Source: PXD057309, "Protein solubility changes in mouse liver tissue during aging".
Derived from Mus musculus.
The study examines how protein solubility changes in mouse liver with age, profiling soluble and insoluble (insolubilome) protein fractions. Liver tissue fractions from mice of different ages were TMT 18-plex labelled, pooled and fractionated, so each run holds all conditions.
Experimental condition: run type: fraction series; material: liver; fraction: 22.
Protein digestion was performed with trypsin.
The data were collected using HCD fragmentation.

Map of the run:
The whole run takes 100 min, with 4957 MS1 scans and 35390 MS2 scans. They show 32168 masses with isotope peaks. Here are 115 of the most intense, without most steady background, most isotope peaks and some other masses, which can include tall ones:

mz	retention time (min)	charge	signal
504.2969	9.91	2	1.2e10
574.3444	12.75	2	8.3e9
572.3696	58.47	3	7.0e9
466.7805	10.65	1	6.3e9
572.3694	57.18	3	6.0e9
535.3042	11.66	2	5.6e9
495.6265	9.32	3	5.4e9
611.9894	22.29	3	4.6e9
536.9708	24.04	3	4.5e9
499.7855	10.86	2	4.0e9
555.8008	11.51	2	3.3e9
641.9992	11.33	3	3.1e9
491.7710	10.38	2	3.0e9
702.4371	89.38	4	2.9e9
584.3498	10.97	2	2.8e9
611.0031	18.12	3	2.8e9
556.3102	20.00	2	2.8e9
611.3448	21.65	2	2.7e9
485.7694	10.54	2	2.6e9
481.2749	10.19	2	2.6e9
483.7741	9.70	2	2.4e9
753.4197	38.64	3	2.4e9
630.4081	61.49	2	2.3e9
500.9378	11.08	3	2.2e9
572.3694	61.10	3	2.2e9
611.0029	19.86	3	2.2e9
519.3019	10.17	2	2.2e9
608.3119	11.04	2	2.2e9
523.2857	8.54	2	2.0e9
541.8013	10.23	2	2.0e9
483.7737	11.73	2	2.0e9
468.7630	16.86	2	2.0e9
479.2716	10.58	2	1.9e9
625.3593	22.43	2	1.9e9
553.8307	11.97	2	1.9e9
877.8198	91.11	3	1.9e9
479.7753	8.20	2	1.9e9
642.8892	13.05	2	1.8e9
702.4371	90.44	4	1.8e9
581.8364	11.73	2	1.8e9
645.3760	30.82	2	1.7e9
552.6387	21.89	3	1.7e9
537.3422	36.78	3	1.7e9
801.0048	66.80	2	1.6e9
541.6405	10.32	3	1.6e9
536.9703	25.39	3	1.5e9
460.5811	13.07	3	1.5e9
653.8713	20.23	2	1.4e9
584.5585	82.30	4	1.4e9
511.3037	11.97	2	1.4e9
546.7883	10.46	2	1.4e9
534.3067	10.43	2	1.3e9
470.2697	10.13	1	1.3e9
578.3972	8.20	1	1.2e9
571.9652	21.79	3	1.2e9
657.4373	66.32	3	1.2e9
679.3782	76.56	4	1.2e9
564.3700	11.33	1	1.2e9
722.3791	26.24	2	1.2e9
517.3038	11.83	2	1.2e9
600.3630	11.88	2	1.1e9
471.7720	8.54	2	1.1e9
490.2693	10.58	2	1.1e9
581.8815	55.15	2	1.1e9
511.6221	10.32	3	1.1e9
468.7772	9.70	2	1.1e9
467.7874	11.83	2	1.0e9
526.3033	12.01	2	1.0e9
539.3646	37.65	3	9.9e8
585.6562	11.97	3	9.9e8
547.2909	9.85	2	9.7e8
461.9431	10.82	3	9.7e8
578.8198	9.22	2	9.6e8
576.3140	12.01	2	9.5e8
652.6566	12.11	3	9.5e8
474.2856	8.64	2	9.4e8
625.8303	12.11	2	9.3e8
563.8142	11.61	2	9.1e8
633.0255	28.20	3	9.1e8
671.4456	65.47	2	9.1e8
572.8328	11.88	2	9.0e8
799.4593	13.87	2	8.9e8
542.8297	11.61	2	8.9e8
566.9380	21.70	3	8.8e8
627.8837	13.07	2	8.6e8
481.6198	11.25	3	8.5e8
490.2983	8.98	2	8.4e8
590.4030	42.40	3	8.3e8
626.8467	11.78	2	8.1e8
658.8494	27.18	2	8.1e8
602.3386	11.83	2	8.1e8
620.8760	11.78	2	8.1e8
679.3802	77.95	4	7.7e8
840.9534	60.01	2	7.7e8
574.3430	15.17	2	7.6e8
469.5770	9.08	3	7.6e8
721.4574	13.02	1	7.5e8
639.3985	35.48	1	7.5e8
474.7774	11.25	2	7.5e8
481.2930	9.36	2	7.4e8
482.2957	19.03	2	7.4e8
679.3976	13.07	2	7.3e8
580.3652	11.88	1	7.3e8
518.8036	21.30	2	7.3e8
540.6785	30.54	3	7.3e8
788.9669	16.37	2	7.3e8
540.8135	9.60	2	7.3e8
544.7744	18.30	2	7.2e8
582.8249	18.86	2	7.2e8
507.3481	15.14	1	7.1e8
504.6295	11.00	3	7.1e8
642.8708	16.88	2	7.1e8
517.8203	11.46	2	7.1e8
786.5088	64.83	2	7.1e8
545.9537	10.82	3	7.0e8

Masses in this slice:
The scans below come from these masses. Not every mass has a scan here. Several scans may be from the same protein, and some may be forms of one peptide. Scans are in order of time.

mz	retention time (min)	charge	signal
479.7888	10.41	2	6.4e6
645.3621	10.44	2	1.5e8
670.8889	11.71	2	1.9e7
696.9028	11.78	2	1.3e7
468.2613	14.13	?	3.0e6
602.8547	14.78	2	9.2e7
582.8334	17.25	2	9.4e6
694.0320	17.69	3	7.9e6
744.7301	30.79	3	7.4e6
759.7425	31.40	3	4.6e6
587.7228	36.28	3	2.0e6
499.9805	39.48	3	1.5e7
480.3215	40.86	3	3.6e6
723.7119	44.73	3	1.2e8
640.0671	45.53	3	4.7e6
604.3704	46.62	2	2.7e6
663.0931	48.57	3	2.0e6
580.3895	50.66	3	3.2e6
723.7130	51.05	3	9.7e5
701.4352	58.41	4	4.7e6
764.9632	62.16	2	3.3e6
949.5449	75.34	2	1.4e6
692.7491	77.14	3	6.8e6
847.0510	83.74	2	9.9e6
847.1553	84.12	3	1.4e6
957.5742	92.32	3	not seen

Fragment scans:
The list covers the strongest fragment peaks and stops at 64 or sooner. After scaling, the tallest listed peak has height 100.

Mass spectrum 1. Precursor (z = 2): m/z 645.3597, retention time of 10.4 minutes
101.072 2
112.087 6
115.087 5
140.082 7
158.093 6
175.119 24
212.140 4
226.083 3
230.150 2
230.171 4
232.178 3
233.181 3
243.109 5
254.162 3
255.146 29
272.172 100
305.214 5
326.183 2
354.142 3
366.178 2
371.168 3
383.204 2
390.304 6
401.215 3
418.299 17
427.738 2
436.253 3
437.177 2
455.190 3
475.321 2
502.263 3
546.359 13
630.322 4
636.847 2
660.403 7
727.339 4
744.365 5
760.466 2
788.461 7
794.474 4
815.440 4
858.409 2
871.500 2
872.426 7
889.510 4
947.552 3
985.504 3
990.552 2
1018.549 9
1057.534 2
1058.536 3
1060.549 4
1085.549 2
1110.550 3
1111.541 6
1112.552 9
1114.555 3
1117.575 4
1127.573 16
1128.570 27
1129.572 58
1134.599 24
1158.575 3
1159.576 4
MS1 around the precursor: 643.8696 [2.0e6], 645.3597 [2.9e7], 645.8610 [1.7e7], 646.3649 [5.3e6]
Plausible peptides: {"(tmtpro)-LQNQTEPR": "90%"}
Assignments: 175.119 is y1 | 272.172 is y2 | 401.215 is y3 | 502.263 is y4 | 630.322 is y5 | 744.365 is y6 | 872.426 is y7 | 418.299 is b1 | 546.359 is b2 | 660.403 is b3 | 788.461 is b4 | 889.510 is b5 | 1018.549 is b6 | 158.093 is y1-17 | 254.162 is y2-18 | 255.146 is y2-17 | 383.204 is y3-18 | 727.339 is y6-17 | 871.500 is b5-18 | 390.304 is a1 | 760.466 is a4 | 990.552 is a6 | 636.847 is prec-17^2 | 243.109 is int QN | 371.168 is int QNQ | 101.072 is imm(Q) | 112.087 is imm(R-17) | 305.214 is tag ion

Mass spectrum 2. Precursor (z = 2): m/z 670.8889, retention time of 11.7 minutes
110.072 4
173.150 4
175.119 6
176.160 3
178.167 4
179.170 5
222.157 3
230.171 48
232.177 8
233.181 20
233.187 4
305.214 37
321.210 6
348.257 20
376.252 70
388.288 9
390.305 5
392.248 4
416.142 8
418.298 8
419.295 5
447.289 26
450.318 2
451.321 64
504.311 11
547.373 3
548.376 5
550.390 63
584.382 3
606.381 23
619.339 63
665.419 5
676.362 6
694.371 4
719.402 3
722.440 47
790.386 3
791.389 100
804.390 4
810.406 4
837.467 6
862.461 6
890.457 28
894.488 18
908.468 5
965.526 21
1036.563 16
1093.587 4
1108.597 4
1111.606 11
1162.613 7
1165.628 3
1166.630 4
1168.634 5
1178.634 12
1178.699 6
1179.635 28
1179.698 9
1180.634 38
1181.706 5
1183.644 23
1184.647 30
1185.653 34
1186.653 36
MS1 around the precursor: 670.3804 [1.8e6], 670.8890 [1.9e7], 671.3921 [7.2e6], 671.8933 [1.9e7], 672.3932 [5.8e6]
Plausible peptides: {"(tmtpro)-AAGDGDVK(tmtpro)": "99%"}
Assignments: 451.321 is y1 | 550.390 is y2 | 665.419 is y3 | 722.440 is y4 | 837.467 is y5 | 894.488 is y6 | 965.526 is y7 | 376.252 is b1 | 447.289 is b2 | 504.311 is b3 | 619.339 is b4 | 676.362 is b5 | 791.389 is b6 | 890.457 is b7 | 348.257 is a1 | 419.295 is a2 | 862.461 is a7 | 305.214 is tag ion

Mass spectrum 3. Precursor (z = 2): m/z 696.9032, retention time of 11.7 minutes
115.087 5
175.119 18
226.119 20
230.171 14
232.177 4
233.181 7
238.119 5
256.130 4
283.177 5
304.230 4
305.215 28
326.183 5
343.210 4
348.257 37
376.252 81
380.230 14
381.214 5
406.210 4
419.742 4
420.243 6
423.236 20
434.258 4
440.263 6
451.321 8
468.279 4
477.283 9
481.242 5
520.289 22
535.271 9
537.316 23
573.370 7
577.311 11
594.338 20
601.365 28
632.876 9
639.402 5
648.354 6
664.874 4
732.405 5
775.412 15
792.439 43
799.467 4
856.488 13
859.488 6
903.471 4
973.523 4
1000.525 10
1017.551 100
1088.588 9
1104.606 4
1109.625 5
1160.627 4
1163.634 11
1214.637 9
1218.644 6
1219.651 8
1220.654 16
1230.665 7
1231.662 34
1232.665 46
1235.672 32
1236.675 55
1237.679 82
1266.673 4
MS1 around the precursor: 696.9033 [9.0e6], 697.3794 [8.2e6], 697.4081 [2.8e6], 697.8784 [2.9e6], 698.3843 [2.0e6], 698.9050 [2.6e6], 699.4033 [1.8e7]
Plausible peptides: {"(tmtpro)-APQPTGPPPAR": "99%"}
Assignments: 175.119 is y1 | 343.210 is y3 | 440.263 is y4 | 537.316 is y5 | 594.338 is y6 | 792.439 is y8 | 1017.551 is y10 | 376.252 is b1 | 601.365 is b3 | 799.467 is b5 | 856.488 is b6 | 326.183 is y3-17 | 423.236 is y4-17 | 520.289 is y5-17 | 577.311 is y6-17 | 775.412 is y8-17 | 903.471 is y9-17 | 1000.525 is y10-17 | 348.257 is a1 | 573.370 is a3 | 226.119 is int PQ | 238.119 is int PTG-18 | 256.130 is int PTG | 481.242 is int PQPTG | 305.215 is tag ion

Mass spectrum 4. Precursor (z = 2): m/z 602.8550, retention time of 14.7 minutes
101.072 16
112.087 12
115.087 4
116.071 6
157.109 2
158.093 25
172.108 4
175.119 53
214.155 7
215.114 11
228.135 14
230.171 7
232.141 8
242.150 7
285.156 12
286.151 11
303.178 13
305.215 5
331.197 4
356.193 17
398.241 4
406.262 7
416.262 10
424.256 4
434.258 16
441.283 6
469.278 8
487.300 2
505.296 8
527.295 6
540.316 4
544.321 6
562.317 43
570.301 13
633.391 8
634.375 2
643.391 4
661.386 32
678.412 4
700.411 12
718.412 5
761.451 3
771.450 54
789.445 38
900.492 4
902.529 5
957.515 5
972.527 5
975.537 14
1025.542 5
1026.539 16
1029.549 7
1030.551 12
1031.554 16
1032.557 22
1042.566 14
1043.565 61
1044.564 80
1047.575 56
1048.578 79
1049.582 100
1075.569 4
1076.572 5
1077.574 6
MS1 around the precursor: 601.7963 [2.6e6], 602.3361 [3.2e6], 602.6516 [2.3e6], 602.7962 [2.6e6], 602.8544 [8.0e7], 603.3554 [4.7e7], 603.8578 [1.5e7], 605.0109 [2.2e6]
Plausible peptides: {"(tmtpro)-EAGVQIAGR": "99%"}
Assignments: 175.119 is y1 | 232.141 is y2 | 303.178 is y3 | 416.262 is y4 | 544.321 is y5 | 643.391 is y6 | 700.411 is y7 | 771.450 is y8 | 434.258 is b1 | 505.296 is b2 | 562.317 is b3 | 661.386 is b4 | 789.445 is b5 | 902.529 is b6 | 157.109 is y1-18 | 158.093 is y1-17 | 215.114 is y2-17 | 286.151 is y3-17 | 527.295 is y5-17 | 406.262 is a1 | 633.391 is a4 | 761.451 is a5 | 228.135 is int AGV | 242.150 is int IAG | 285.156 is int GVQ | 356.193 is int AGVQ | 398.241 is int GVQI | 101.072 is imm(Q) | 112.087 is imm(R-17) | 305.215 is tag ion

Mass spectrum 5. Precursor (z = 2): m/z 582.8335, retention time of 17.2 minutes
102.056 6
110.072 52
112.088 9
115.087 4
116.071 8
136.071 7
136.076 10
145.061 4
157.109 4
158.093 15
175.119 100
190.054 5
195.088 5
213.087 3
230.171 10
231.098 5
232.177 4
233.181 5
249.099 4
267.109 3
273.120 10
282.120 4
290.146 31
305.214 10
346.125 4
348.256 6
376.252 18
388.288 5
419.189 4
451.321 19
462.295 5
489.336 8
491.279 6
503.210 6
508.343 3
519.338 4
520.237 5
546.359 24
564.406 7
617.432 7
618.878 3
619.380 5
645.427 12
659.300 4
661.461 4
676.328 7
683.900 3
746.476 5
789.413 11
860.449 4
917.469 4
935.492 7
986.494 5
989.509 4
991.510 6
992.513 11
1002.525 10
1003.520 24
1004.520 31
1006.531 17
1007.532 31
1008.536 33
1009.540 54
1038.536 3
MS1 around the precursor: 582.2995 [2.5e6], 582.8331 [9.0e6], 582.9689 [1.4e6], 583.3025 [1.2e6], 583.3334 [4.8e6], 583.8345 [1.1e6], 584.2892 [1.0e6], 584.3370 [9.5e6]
Plausible peptides: {"(tmtpro)-ALGVTEDR": "99%"}
Assignments: 175.119 is y1 | 290.146 is y2 | 419.189 is y3 | 520.237 is y4 | 676.328 is y6 | 789.413 is y7 | 376.252 is b1 | 489.336 is b2 | 546.359 is b3 | 645.427 is b4 | 746.476 is b5 | 157.109 is y1-18 | 158.093 is y1-17 | 273.120 is y2-17 | 503.210 is y4-17 | 659.300 is y6-17 | 348.256 is a1 | 617.432 is a4 | 346.125 is int TED | 102.056 is imm(E) | 112.088 is imm(R-17) | 305.214 is tag ion

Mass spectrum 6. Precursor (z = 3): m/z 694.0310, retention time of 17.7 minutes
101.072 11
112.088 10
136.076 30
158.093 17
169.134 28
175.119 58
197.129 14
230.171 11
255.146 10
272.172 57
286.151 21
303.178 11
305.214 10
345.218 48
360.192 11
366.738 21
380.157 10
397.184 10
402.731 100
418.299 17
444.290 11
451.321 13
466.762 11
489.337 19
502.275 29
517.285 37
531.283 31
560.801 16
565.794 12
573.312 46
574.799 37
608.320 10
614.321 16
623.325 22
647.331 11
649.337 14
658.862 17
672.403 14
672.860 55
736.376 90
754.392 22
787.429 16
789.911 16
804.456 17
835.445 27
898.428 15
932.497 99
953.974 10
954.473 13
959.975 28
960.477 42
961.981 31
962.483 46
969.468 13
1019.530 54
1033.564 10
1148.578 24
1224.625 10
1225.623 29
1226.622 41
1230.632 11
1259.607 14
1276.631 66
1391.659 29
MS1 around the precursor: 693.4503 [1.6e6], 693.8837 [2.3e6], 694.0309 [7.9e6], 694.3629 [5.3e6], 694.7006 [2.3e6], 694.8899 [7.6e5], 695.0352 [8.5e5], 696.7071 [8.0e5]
Plausible peptides: {"(tmtpro)-RLDDQESPVYAAQQR": "99%"}
Assignments: 175.119 is y1 | 303.178 is y2 | 502.275 is y4 | 573.312 is y5 | 736.376 is y6 | 835.445 is y7 | 1019.530 is y9 | 1276.631 is y11 | 1391.659 is y12 | 345.218 is b3^2 | 804.456 is b4 | 402.731 is b4^2 | 466.762 is b5^2 | 531.283 is b6^2 | 574.799 is b7^2 | 623.325 is b8^2 | 672.860 is b9^2 | 754.392 is b10^2 | 789.911 is b11^2 | 158.093 is y1-17 | 286.151 is y2-17 | 1259.607 is y11-17 | 672.403 is b3-17 | 787.429 is b4-17 | 565.794 is b7-18^2 | 614.321 is b8-18^2 | 169.134 is int PV-28 | 197.129 is int PV | 360.192 is int PVY | 101.072 is imm(Q) | 112.088 is imm(R-17) | 136.076 is imm(Y) | 305.214 is tag ion

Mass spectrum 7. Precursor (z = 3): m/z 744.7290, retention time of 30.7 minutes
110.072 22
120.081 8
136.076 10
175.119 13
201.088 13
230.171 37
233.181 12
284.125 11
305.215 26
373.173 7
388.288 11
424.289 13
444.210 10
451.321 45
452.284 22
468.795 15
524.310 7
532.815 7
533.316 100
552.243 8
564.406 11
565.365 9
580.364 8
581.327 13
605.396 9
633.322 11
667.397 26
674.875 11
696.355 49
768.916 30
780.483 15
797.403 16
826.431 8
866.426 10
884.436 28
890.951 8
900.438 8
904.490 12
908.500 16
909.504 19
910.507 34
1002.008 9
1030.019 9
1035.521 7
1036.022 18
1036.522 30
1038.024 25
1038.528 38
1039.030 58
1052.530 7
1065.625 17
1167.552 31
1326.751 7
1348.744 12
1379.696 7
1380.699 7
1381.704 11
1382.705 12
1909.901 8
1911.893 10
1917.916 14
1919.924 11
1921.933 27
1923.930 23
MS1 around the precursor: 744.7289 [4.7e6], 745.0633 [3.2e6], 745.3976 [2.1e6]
Plausible peptides: {"(tmtpro)-FEDTSPADERLSEK(tmtpro)": "99%"}
Assignments: 451.321 is y1 | 580.364 is y2 | 667.397 is y3 | 780.483 is y4 | 468.795 is y5^2 | 1065.625 is y6 | 533.316 is y6^2 | 1348.744 is y9 | 674.875 is y9^2 | 768.916 is y11^2 | 826.431 is y12^2 | 890.951 is y13^2 | 452.284 is b1 | 581.327 is b2 | 696.355 is b3 | 797.403 is b4 | 884.436 is b5 | 1052.530 is b7 | 1167.552 is b8 | 524.310 is y6-18^2 | 866.426 is b5-18 | 424.289 is a1 | 284.125 is int PAD | 120.081 is imm(F) | 305.215 is tag ion

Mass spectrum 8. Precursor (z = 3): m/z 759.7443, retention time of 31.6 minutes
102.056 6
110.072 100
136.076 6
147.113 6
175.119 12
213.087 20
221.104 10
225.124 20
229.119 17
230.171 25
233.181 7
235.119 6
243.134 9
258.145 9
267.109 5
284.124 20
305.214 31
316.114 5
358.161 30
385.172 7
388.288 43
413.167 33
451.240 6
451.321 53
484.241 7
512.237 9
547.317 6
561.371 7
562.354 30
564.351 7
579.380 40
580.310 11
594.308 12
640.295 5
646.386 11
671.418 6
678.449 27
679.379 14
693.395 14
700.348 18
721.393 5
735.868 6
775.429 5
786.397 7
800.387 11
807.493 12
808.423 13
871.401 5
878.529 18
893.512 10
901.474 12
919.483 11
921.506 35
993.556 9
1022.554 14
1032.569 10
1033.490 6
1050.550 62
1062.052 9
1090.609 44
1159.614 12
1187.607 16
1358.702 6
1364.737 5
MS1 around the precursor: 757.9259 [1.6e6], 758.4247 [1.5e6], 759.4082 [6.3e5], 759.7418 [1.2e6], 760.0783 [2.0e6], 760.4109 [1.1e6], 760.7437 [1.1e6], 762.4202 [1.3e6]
Plausible peptides: {"(ac)-SLDMK(tmtpro)EHPDAEVQK(tmtpro)": "99%"}
Assignments: 451.321 is y1 | 579.380 is y2 | 678.449 is y3 | 807.493 is y4 | 878.529 is y5 | 993.556 is y6 | 1090.609 is y7 | 243.134 is b2 | 358.161 is b3 | 921.506 is b5 | 1050.550 is b6 | 1187.607 is b7 | 594.308 is b7^2 | 700.348 is b9^2 | 735.868 is b10^2 | 800.387 is b11^2 | 561.371 is y2-18 | 562.354 is y2-17 | 225.124 is b2-18 | 102.056 is a1 | 893.512 is a5 | 1022.554 is a6 | 1159.614 is a7 | 213.087 is int PD | 229.119 is int LD | 235.119 is int HP | 267.109 is int EH | 284.124 is int PDA | 316.114 is int DAE | 413.167 is int PDAE | 512.237 is int PDAEV | 564.351 is int MK(tmtpro) | 640.295 is int PDAEVQ | 679.379 is int DMK(tmtpro) | 693.395 is int MK(tmtpro)E | 808.423 is int DMK(tmtpro)E | 110.072 is imm(H) | 305.214 is tag ion

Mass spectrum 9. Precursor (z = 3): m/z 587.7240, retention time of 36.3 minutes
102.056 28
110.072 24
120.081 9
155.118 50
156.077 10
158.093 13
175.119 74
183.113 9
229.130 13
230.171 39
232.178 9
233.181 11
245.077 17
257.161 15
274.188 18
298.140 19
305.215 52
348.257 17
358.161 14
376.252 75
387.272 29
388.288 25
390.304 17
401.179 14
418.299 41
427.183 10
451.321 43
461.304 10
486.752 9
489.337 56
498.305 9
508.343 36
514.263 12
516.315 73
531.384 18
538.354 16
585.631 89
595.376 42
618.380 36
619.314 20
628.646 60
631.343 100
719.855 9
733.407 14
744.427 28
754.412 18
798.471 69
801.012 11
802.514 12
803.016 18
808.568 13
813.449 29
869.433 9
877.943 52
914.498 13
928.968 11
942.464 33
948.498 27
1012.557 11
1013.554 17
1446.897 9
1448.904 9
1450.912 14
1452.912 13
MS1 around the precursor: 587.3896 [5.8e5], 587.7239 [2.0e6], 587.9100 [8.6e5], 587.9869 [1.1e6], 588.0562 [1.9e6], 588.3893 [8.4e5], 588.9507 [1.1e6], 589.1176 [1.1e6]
Plausible peptides: {"(tmtpro)-IIK(tmtpro)PYSK(tmtpro)": "90%"}
Assignments: 451.321 is y1 | 538.354 is y2 | 798.471 is y4 | 418.299 is b1 | 531.384 is b2 | 390.304 is a1 | 305.215 is tag ion

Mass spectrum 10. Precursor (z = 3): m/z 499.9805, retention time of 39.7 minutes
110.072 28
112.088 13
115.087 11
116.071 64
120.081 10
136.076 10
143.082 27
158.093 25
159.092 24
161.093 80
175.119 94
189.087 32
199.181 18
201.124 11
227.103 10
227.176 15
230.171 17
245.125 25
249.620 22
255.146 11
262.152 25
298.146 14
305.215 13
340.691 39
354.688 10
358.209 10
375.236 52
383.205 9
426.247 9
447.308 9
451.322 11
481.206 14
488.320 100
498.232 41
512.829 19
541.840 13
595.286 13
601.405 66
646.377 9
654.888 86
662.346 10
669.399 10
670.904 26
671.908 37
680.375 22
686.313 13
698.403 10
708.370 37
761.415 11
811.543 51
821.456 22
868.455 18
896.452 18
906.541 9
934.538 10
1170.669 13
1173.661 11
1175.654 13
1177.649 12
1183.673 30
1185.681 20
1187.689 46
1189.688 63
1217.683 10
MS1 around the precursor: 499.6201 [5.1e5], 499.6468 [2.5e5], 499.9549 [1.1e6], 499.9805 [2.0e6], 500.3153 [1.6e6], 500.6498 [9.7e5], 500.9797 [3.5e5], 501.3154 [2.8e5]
Plausible peptides: {"(tmtpro)-K(tmtpro)VGMLWR": "90%"}
Assignments: 175.119 is y1 | 662.346 is y5 | 761.415 is y6 | 447.308 is b3^2 | 512.829 is b4^2 | 158.093 is y1-17 | 112.088 is imm(R-17) | 159.092 is imm(W) | 305.215 is tag ion

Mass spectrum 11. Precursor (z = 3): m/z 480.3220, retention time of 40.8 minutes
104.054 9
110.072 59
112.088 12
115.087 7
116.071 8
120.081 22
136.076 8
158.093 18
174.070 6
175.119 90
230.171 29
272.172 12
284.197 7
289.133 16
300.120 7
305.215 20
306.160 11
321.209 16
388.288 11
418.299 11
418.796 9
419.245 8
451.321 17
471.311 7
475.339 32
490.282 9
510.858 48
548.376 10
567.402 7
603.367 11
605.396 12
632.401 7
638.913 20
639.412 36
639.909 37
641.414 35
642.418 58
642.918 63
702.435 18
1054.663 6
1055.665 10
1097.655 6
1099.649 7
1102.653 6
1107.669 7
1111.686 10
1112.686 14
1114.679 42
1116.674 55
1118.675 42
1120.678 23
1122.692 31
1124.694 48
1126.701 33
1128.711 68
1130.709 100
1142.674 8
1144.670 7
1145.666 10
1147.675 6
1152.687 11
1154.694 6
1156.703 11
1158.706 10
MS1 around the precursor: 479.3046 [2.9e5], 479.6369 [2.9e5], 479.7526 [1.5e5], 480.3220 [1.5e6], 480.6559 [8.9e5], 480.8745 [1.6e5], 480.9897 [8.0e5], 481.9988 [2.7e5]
Plausible peptides: {"(tmtpro)-K(tmtpro)VLAIMR": "99%"}
Assignments: 175.119 is y1 | 306.160 is y2 | 419.245 is y3 | 490.282 is y4 | 603.367 is y5 | 702.435 is y6 | 418.796 is b2^2 | 475.339 is b3^2 | 510.858 is b4^2 | 567.402 is b5^2 | 158.093 is y1-17 | 289.133 is y2-17 | 284.197 is int VLA | 104.054 is imm(M) | 112.088 is imm(R-17) | 305.215 is tag ion

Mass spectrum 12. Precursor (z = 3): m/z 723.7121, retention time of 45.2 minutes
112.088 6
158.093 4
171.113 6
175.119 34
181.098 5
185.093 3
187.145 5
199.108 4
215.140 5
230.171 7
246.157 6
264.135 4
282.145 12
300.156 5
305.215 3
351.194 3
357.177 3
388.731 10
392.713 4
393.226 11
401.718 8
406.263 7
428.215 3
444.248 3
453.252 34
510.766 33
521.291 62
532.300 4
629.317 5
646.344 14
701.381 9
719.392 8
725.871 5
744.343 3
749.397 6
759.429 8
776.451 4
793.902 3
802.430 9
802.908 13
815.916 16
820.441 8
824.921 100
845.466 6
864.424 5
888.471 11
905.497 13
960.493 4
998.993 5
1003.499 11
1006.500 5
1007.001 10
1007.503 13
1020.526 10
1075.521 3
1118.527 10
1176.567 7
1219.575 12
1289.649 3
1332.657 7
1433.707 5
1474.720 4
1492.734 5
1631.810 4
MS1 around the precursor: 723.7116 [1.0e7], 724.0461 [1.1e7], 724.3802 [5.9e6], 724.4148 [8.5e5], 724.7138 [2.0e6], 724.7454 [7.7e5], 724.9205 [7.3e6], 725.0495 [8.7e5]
Plausible peptides: {"(tmtpro)-TDPTTLTDDEINRFAR": "99%"}
Assignments: 175.119 is y1 | 246.157 is y2 | 393.226 is y3 | 776.451 is y6 | 388.731 is y6^2 | 905.497 is y7 | 453.252 is y7^2 | 1020.526 is y8 | 510.766 is y8^2 | 725.871 is y12^2 | 824.921 is y14^2 | 406.263 is b1 | 521.291 is b2 | 719.392 is b4 | 820.441 is b5 | 158.093 is y1-17 | 532.300 is y4-17 | 646.344 is y5-17 | 759.429 is y6-17 | 888.471 is y7-17 | 444.248 is y7-18^2 | 1003.499 is y8-17 | 1118.527 is y9-17 | 1219.575 is y10-17 | 1332.657 is y11-17 | 1433.707 is y12-17 | 1631.810 is y14-17 | 815.916 is y14-18^2 | 701.381 is b4-18 | 802.430 is b5-18 | 171.113 is int PT-28 | 181.098 is int PT-18 | 187.145 is int TL-28 | 199.108 is int PT | 215.140 is int TL | 282.145 is int PTT-18 | 300.156 is int PTT | 357.177 is int EIN | 629.317 is int PTTLTD | 112.088 is imm(R-17) | 305.215 is tag ion

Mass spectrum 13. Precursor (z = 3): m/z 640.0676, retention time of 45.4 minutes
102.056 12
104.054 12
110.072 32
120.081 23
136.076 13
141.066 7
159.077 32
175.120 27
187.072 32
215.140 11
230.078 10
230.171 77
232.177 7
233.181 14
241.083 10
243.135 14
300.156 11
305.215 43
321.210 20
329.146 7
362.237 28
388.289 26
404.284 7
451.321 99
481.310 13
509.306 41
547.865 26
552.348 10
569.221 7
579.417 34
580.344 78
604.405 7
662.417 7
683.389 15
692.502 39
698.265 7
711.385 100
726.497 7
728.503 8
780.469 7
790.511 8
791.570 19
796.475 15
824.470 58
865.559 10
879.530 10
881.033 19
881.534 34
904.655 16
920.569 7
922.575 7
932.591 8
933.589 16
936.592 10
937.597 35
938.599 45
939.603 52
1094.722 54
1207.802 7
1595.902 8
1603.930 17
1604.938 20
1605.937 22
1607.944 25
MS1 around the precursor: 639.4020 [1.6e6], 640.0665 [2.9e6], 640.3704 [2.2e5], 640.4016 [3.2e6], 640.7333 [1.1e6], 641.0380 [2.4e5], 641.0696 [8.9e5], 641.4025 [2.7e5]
Plausible peptides: {"(tmtpro)-GFAMLPNK(tmtpro)K(tmtpro)": "99%"}
Assignments: 451.321 is y1 | 1094.722 is y4 | 547.865 is y4^2 | 1207.802 is y5 | 604.405 is y5^2 | 362.237 is b1 | 509.306 is b2 | 580.344 is b3 | 711.385 is b4 | 824.470 is b5 | 481.310 is a2 | 552.348 is a3 | 683.389 is a4 | 796.475 is a5 | 104.054 is imm(M) | 120.081 is imm(F) | 305.215 is tag ion

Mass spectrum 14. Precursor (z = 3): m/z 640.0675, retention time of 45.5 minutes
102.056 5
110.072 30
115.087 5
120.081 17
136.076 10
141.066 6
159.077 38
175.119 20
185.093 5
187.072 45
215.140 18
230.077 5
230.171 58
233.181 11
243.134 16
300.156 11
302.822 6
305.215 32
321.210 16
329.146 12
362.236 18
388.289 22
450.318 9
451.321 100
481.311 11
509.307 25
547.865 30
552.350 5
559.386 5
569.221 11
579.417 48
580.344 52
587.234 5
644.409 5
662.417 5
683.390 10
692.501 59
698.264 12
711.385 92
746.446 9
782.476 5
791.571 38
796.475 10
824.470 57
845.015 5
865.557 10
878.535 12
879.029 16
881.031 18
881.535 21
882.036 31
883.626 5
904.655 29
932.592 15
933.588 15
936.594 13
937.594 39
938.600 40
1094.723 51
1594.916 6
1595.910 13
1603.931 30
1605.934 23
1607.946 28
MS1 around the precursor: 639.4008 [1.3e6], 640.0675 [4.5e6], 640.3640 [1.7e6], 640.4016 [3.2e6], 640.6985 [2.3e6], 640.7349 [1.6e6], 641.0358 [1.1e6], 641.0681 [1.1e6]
The same precursor as scan 13 and at about the same time. The peaks in common include that scan's b1, b2, b3, b4, b5, y1, y4 and y4^2.
Plausible peptides: {"(tmtpro)-GFAMLPNK(tmtpro)K(tmtpro)": "99%"}
Assignments: 451.321 is y1 | 883.626 is y2 | 1094.723 is y4 | 547.865 is y4^2 | 362.236 is b1 | 509.307 is b2 | 580.344 is b3 | 711.385 is b4 | 824.470 is b5 | 481.311 is a2 | 552.350 is a3 | 683.390 is a4 | 796.475 is a5 | 644.409 is int PNK(tmtpro) | 120.081 is imm(F) | 305.215 is tag ion

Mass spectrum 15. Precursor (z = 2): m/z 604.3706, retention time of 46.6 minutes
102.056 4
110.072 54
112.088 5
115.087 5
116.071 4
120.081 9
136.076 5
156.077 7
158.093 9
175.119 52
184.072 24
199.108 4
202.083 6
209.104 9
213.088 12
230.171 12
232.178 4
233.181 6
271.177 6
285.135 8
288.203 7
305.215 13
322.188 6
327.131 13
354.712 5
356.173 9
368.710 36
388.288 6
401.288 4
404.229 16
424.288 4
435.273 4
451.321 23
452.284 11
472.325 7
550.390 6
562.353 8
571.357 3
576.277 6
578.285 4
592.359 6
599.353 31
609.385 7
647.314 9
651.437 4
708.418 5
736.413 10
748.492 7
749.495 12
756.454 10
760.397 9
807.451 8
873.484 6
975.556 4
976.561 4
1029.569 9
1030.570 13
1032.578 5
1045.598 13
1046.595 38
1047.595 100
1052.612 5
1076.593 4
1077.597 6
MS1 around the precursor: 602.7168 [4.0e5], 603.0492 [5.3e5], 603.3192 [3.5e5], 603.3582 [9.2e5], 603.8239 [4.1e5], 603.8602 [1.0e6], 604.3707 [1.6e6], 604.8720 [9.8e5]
Plausible peptides: {"(tmtpro)-FFHAILR": "99%"}
Assignments: 175.119 is y1 | 288.203 is y2 | 401.288 is y3 | 472.325 is y4 | 609.385 is y5 | 756.454 is y6 | 452.284 is b1 | 599.353 is b2 | 736.413 is b3 | 807.451 is b4 | 404.229 is b4^2 | 158.093 is y1-17 | 271.177 is y2-17 | 592.359 is y5-17 | 424.288 is a1 | 571.357 is a2 | 708.418 is a3 | 322.188 is int HAI | 356.173 is int FHA | 435.273 is int HAIL | 110.072 is imm(H) | 112.088 is imm(R-17) | 120.081 is imm(F) | 305.215 is tag ion

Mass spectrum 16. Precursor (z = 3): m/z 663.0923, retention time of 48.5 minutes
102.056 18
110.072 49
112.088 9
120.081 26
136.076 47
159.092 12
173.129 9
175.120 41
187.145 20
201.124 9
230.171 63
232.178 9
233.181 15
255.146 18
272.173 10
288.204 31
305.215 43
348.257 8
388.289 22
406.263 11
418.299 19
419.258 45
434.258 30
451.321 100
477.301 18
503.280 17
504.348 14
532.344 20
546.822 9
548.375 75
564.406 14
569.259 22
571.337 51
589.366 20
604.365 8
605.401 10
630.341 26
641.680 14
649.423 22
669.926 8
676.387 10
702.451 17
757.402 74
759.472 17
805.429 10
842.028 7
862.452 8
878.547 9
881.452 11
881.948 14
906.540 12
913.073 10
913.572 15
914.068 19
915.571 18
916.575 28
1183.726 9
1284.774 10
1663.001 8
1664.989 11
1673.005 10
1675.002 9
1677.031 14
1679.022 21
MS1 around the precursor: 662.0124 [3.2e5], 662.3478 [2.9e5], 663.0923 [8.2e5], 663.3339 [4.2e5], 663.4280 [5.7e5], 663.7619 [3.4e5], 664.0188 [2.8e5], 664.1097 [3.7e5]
Plausible peptides: {"(tmtpro)-NIGLGFK(tmtpro)TPK(tmtpro)": "99%"}
Assignments: 451.321 is y1 | 548.375 is y2 | 649.423 is y3 | 419.258 is b1 | 532.344 is b2 | 589.366 is b3 | 702.451 is b4 | 759.472 is b5 | 906.540 is b6 | 669.926 is b7^2 | 504.348 is a2 | 878.547 is a6 | 120.081 is imm(F) | 305.215 is tag ion

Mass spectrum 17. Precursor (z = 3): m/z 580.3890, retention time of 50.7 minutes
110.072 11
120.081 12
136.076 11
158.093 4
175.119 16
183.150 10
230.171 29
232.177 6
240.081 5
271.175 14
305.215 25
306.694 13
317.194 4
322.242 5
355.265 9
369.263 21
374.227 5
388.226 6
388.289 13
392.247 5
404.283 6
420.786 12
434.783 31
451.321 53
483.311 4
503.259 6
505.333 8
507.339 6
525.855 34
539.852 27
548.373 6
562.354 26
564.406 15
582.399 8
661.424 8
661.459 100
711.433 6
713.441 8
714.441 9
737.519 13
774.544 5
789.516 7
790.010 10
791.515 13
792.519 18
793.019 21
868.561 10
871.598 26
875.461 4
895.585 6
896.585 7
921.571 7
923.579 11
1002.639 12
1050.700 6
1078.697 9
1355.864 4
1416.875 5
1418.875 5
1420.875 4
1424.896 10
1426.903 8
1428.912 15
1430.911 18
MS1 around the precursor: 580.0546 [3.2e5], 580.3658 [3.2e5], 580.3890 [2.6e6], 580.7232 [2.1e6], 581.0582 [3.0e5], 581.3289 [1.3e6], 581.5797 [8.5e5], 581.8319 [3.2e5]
Plausible peptides: {"(tmtpro)-K(tmtpro)MPLPLK(tmtpro)": "99%"}
Assignments: 451.321 is y1 | 564.406 is y2 | 661.459 is y3 | 774.544 is y4 | 871.598 is y5 | 1002.639 is y6 | 737.519 is b1 | 369.263 is b1^2 | 868.561 is b2 | 434.783 is b2^2 | 483.311 is b3^2 | 1078.697 is b4 | 539.852 is b4^2 | 1050.700 is a4 | 305.215 is tag ion

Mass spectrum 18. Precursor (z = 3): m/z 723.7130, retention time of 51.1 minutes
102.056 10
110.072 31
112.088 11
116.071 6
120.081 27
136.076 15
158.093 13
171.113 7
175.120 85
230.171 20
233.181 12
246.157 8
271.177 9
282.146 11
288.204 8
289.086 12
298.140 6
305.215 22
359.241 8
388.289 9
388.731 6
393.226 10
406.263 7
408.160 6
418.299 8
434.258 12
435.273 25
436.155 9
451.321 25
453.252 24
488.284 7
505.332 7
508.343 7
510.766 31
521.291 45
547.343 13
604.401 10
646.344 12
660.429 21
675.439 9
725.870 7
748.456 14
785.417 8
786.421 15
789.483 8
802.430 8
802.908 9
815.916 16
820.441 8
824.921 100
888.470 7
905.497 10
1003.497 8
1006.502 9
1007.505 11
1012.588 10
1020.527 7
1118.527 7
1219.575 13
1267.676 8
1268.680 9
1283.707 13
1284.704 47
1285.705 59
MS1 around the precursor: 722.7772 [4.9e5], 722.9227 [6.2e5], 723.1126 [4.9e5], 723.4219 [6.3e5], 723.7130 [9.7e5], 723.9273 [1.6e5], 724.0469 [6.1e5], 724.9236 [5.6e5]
Same precursor as scan 12, but 6 min later. The peaks in common include that scan's y3, y6^2, y7, y7^2, y8, y8^2, y12^2 and y14^2.
Plausible peptides: {"(tmtpro)-TDPTTLTDDEINRFAR": "99%"}
Assignments: 175.120 is y1 | 246.157 is y2 | 393.226 is y3 | 388.731 is y6^2 | 905.497 is y7 | 453.252 is y7^2 | 1020.527 is y8 | 510.766 is y8^2 | 725.870 is y12^2 | 824.921 is y14^2 | 406.263 is b1 | 521.291 is b2 | 820.441 is b5 | 158.093 is y1-17 | 646.344 is y5-17 | 888.470 is y7-17 | 1003.497 is y8-17 | 1118.527 is y9-17 | 1219.575 is y10-17 | 815.916 is y14-18^2 | 802.430 is b5-18 | 102.056 is imm(E) | 112.088 is imm(R-17) | 120.081 is imm(F) | 305.215 is tag ion
Likely also present: (tmtpro)-ELIPAEEALR [z=2] - 288.204 is y2 | 359.241 is y3 | 488.284 is y4 | 547.343 is b2 | 660.429 is b3 | 785.417 is y7

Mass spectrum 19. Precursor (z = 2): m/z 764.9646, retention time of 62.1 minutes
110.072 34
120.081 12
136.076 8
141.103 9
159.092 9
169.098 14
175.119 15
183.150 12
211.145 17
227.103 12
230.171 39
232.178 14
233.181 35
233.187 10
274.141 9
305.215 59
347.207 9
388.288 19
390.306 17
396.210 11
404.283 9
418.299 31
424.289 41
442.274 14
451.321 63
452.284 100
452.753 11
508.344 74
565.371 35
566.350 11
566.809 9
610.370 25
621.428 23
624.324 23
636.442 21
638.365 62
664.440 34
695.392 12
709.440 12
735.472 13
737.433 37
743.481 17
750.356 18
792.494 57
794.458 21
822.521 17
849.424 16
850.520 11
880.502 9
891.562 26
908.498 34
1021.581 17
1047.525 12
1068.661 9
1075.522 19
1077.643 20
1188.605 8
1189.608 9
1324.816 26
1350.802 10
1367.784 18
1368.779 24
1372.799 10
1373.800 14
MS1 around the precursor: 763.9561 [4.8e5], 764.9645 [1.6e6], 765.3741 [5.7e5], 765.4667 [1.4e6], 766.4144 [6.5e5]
Plausible peptides: {"(tmtpro)-FWVGNLGK(tmtpro)": "99%"}
Assignments: 451.321 is y1 | 508.344 is y2 | 621.428 is y3 | 735.472 is y4 | 792.494 is y5 | 891.562 is y6 | 1077.643 is y7 | 452.284 is b1 | 638.365 is b2 | 737.433 is b3 | 794.458 is b4 | 908.498 is b5 | 1021.581 is b6 | 424.289 is a1 | 610.370 is a2 | 709.440 is a3 | 880.502 is a5 | 120.081 is imm(F) | 159.092 is imm(W) | 305.215 is tag ion

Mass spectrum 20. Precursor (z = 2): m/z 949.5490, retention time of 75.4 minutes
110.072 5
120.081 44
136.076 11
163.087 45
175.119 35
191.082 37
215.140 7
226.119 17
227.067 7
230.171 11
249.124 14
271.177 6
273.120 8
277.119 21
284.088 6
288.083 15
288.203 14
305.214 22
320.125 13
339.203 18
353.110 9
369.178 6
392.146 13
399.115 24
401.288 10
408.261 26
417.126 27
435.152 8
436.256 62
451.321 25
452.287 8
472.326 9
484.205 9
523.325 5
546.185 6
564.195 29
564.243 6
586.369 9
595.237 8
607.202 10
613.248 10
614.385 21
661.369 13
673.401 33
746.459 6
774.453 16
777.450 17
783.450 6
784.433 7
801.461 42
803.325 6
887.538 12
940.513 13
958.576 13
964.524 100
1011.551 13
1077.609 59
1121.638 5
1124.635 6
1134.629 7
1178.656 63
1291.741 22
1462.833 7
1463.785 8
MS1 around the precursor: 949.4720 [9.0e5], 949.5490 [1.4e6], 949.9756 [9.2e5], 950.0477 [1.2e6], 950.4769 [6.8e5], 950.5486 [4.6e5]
Plausible peptides: {"(tmtpro)-MPQLLAYYYK(tmtpro)": "99%"}
Assignments: 451.321 is y1 | 614.385 is y2 | 777.450 is y3 | 940.513 is y4 | 1011.551 is y5 | 1124.635 is y6 | 1462.833 is y9 | 436.256 is b1 | 661.369 is b3 | 774.453 is b4 | 887.538 is b5 | 958.576 is b6 | 1121.638 is b7 | 408.261 is a1 | 746.459 is a4 | 339.203 is int PQL | 452.287 is int PQLL | 523.325 is int PQLLA | 136.076 is imm(Y) | 305.214 is tag ion

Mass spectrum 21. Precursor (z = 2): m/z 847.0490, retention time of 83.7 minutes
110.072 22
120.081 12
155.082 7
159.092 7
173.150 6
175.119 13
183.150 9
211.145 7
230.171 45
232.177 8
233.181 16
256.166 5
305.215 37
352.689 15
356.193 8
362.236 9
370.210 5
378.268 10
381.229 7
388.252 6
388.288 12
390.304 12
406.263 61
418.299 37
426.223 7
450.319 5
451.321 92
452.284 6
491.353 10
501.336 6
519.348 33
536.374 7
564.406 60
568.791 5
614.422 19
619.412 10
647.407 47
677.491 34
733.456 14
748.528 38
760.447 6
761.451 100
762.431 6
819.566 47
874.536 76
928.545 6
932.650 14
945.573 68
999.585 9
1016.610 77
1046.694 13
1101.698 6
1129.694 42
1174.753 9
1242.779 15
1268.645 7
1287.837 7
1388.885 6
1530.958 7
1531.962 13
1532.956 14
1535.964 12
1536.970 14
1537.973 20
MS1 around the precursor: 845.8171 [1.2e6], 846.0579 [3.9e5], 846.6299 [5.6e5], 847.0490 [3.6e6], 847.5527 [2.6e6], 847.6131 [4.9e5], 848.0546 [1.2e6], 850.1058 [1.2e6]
Plausible peptides: {"(tmtpro)-TLQNIAALLK(tmtpro)": "99%"}
Assignments: 451.321 is y1 | 564.406 is y2 | 677.491 is y3 | 748.528 is y4 | 819.566 is y5 | 932.650 is y6 | 1046.694 is y7 | 1174.753 is y8 | 1287.837 is y9 | 406.263 is b1 | 519.348 is b2 | 647.407 is b3 | 761.451 is b4 | 874.536 is b5 | 945.573 is b6 | 1016.610 is b7 | 1129.694 is b8 | 1242.779 is b9 | 501.336 is b2-18 | 928.545 is b6-17 | 999.585 is b7-17 | 378.268 is a1 | 491.353 is a2 | 619.412 is a3 | 733.456 is a4 | 1101.698 is a8 | 256.166 is int IAA | 356.193 is int LQN | 370.210 is int NIAA | 305.215 is tag ion

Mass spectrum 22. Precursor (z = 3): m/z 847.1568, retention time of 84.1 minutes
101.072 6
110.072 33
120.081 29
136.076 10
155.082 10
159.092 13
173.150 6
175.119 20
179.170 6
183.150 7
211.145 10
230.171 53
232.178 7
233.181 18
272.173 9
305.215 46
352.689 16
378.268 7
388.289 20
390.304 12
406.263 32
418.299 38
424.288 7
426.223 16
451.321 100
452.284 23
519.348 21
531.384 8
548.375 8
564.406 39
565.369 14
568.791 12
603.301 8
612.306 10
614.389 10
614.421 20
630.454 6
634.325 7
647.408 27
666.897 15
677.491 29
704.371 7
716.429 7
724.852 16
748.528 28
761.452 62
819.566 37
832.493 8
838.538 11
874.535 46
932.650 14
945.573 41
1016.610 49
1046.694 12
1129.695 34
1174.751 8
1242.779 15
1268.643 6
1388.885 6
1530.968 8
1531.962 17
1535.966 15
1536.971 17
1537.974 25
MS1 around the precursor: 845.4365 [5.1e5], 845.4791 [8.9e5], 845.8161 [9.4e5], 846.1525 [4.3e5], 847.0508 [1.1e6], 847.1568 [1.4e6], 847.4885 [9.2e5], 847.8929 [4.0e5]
Plausible peptides: {"(tmtpro)-FIYGK(tmtpro)DVFEAFYK(tmtpro)": "90%", "(tmtpro)-TK(tmtpro)ANNRVADEAFYK(tmtpro)": "10%"}
More than one sequence is compatible with the scan.
Assignments under the best match: 451.321 is y1 | 614.389 is y2 | 761.452 is y3 | 832.493 is y4 | 452.284 is b1 | 565.369 is b2 | 666.897 is b6^2 | 716.429 is b7^2 | 424.288 is a1 | 120.081 is imm(F) | 136.076 is imm(Y) | 305.215 is tag ion
Likely also present: (tmtpro)-TLQNIAALLK(tmtpro) [z=2] - 519.348 is b2 | 564.406 is y2 | 647.408 is b3 | 677.491 is y3 | 748.528 is y4 | 819.566 is y5 | 874.535 is b5 | 932.650 is y6 | 945.573 is b6 | 1016.610 is b7 | 1046.694 is y7 | 1129.695 is b8 | 1174.751 is y8 | 1242.779 is b9

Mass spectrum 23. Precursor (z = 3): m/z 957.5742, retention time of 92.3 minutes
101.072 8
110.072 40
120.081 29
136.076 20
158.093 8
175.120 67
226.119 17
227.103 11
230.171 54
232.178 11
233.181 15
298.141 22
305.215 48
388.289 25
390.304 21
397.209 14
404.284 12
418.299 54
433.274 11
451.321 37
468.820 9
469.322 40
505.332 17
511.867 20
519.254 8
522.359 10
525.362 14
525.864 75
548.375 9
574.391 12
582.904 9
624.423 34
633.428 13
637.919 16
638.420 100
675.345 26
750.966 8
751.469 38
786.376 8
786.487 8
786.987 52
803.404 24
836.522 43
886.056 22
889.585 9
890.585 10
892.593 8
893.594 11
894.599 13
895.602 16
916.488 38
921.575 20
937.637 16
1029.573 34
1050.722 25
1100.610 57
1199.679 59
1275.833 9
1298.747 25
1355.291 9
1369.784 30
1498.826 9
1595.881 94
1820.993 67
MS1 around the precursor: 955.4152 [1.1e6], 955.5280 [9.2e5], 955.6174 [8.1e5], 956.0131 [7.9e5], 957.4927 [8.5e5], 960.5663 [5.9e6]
Plausible peptides: {"(tmtpro)-ISK(tmtpro)LPQPEAVVALLQGVQTDR": "99%"}
Assignments: 175.120 is y1 | 519.254 is y4 | 675.345 is y6 | 803.404 is y7 | 916.488 is y8 | 1029.573 is y9 | 1100.610 is y10 | 1199.679 is y11 | 1298.747 is y12 | 1369.784 is y13 | 1498.826 is y14 | 1595.881 is y15 | 1820.993 is y17 | 418.299 is b1 | 505.332 is b2 | 937.637 is b3 | 469.322 is b3^2 | 1050.722 is b4 | 525.864 is b4^2 | 574.391 is b5^2 | 1275.833 is b6 | 638.420 is b6^2 | 751.469 is b8^2 | 786.987 is b9^2 | 836.522 is b10^2 | 886.056 is b11^2 | 921.575 is b12^2 | 158.093 is y1-17 | 786.376 is y7-17 | 390.304 is a1 | 226.119 is int PQ | 227.103 is int PE | 298.141 is int PEA | 397.209 is int PEAV | 633.428 is int SK(tmtpro)L | 101.072 is imm(Q) | 305.215 is tag ion

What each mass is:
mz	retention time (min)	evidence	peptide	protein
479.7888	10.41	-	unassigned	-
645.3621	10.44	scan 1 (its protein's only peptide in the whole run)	(tmtpro)-LQNQTEPR	Slc25a45 (rests on one peptide)
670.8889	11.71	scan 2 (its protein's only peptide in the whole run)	(tmtpro)-AAGDGDVK(tmtpro)	Pgrmc2 (rests on one peptide)
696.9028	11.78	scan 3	(tmtpro)-APQPTGPPPAR	Eif4g1
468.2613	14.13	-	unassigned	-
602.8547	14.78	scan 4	(tmtpro)-EAGVQIAGR	Mthfd1
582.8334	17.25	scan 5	(tmtpro)-ALGVTEDR	Letm1
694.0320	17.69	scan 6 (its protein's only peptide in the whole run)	(tmtpro)-RLDDQESPVYAAQQR	Sin3a (rests on one peptide)
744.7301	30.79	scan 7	(tmtpro)-FEDTSPADERLSEK(tmtpro)	Trap1
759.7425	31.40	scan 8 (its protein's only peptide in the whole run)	(ac)-SLDMK(tmtpro)EHPDAEVQK(tmtpro)	Tpmt (rests on one peptide)
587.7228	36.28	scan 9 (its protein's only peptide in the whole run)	(tmtpro)-IIK(tmtpro)PYSK(tmtpro)	Smyd2 (rests on one peptide)
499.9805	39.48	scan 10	(tmtpro)-K(tmtpro)VGMLWR	Eif4g1
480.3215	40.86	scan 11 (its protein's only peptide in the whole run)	(tmtpro)-K(tmtpro)VLAIMR	Zc3hav1 (rests on one peptide)
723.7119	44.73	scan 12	(tmtpro)-TDPTTLTDDEINRFAR	Mthfd1
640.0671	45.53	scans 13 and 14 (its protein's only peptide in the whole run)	(tmtpro)-GFAMLPNK(tmtpro)K(tmtpro)	Pros1 (rests on one peptide)
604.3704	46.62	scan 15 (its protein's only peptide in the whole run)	(tmtpro)-FFHAILR	Abcb4 (rests on one peptide)
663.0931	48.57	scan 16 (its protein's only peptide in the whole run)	(tmtpro)-NIGLGFK(tmtpro)TPK(tmtpro)	Rps11 (rests on one peptide)
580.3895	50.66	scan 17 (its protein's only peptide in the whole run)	(tmtpro)-K(tmtpro)MPLPLK(tmtpro)	Farsb (rests on one peptide)
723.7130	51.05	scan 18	(tmtpro)-TDPTTLTDDEINRFAR	Mthfd1
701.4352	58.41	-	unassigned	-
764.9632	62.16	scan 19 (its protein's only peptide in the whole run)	(tmtpro)-FWVGNLGK(tmtpro)	Acox3 (rests on one peptide)
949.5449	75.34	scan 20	(tmtpro)-MPQLLAYYYK(tmtpro)	Cog7
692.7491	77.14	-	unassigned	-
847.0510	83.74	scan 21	(tmtpro)-TLQNIAALLK(tmtpro)	Cog7
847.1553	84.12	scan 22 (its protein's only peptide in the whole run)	(tmtpro)-FIYGK(tmtpro)DVFEAFYK(tmtpro)	Cul4b (rests on one peptide)
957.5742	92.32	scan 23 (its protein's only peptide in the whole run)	(tmtpro)-ISK(tmtpro)LPQPEAVVALLQGVQTDR	Scrib (rests on one peptide)

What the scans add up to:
- Scans 3 and 10: 2 peptides of Eukaryotic translation initiation factor 4 gamma 1 (Eif4g1, Q6NZJ6). These scans cover residues 4-14 and 1391-1397 of its 1600 residues.
- Scans 4, 12 and 18: 2 peptides of C-1-tetrahydrofolate synthase, cytoplasmic (Mthfd1, Q922D8). These scans cover residues 158-166 and 505-520 of its 935 residues.
- Scans 20 and 21: 2 peptides of Conserved oligomeric Golgi complex subunit 7 (Cog7, Q3UM29). These scans cover residues 217-226 and 732-741 of its 770 residues.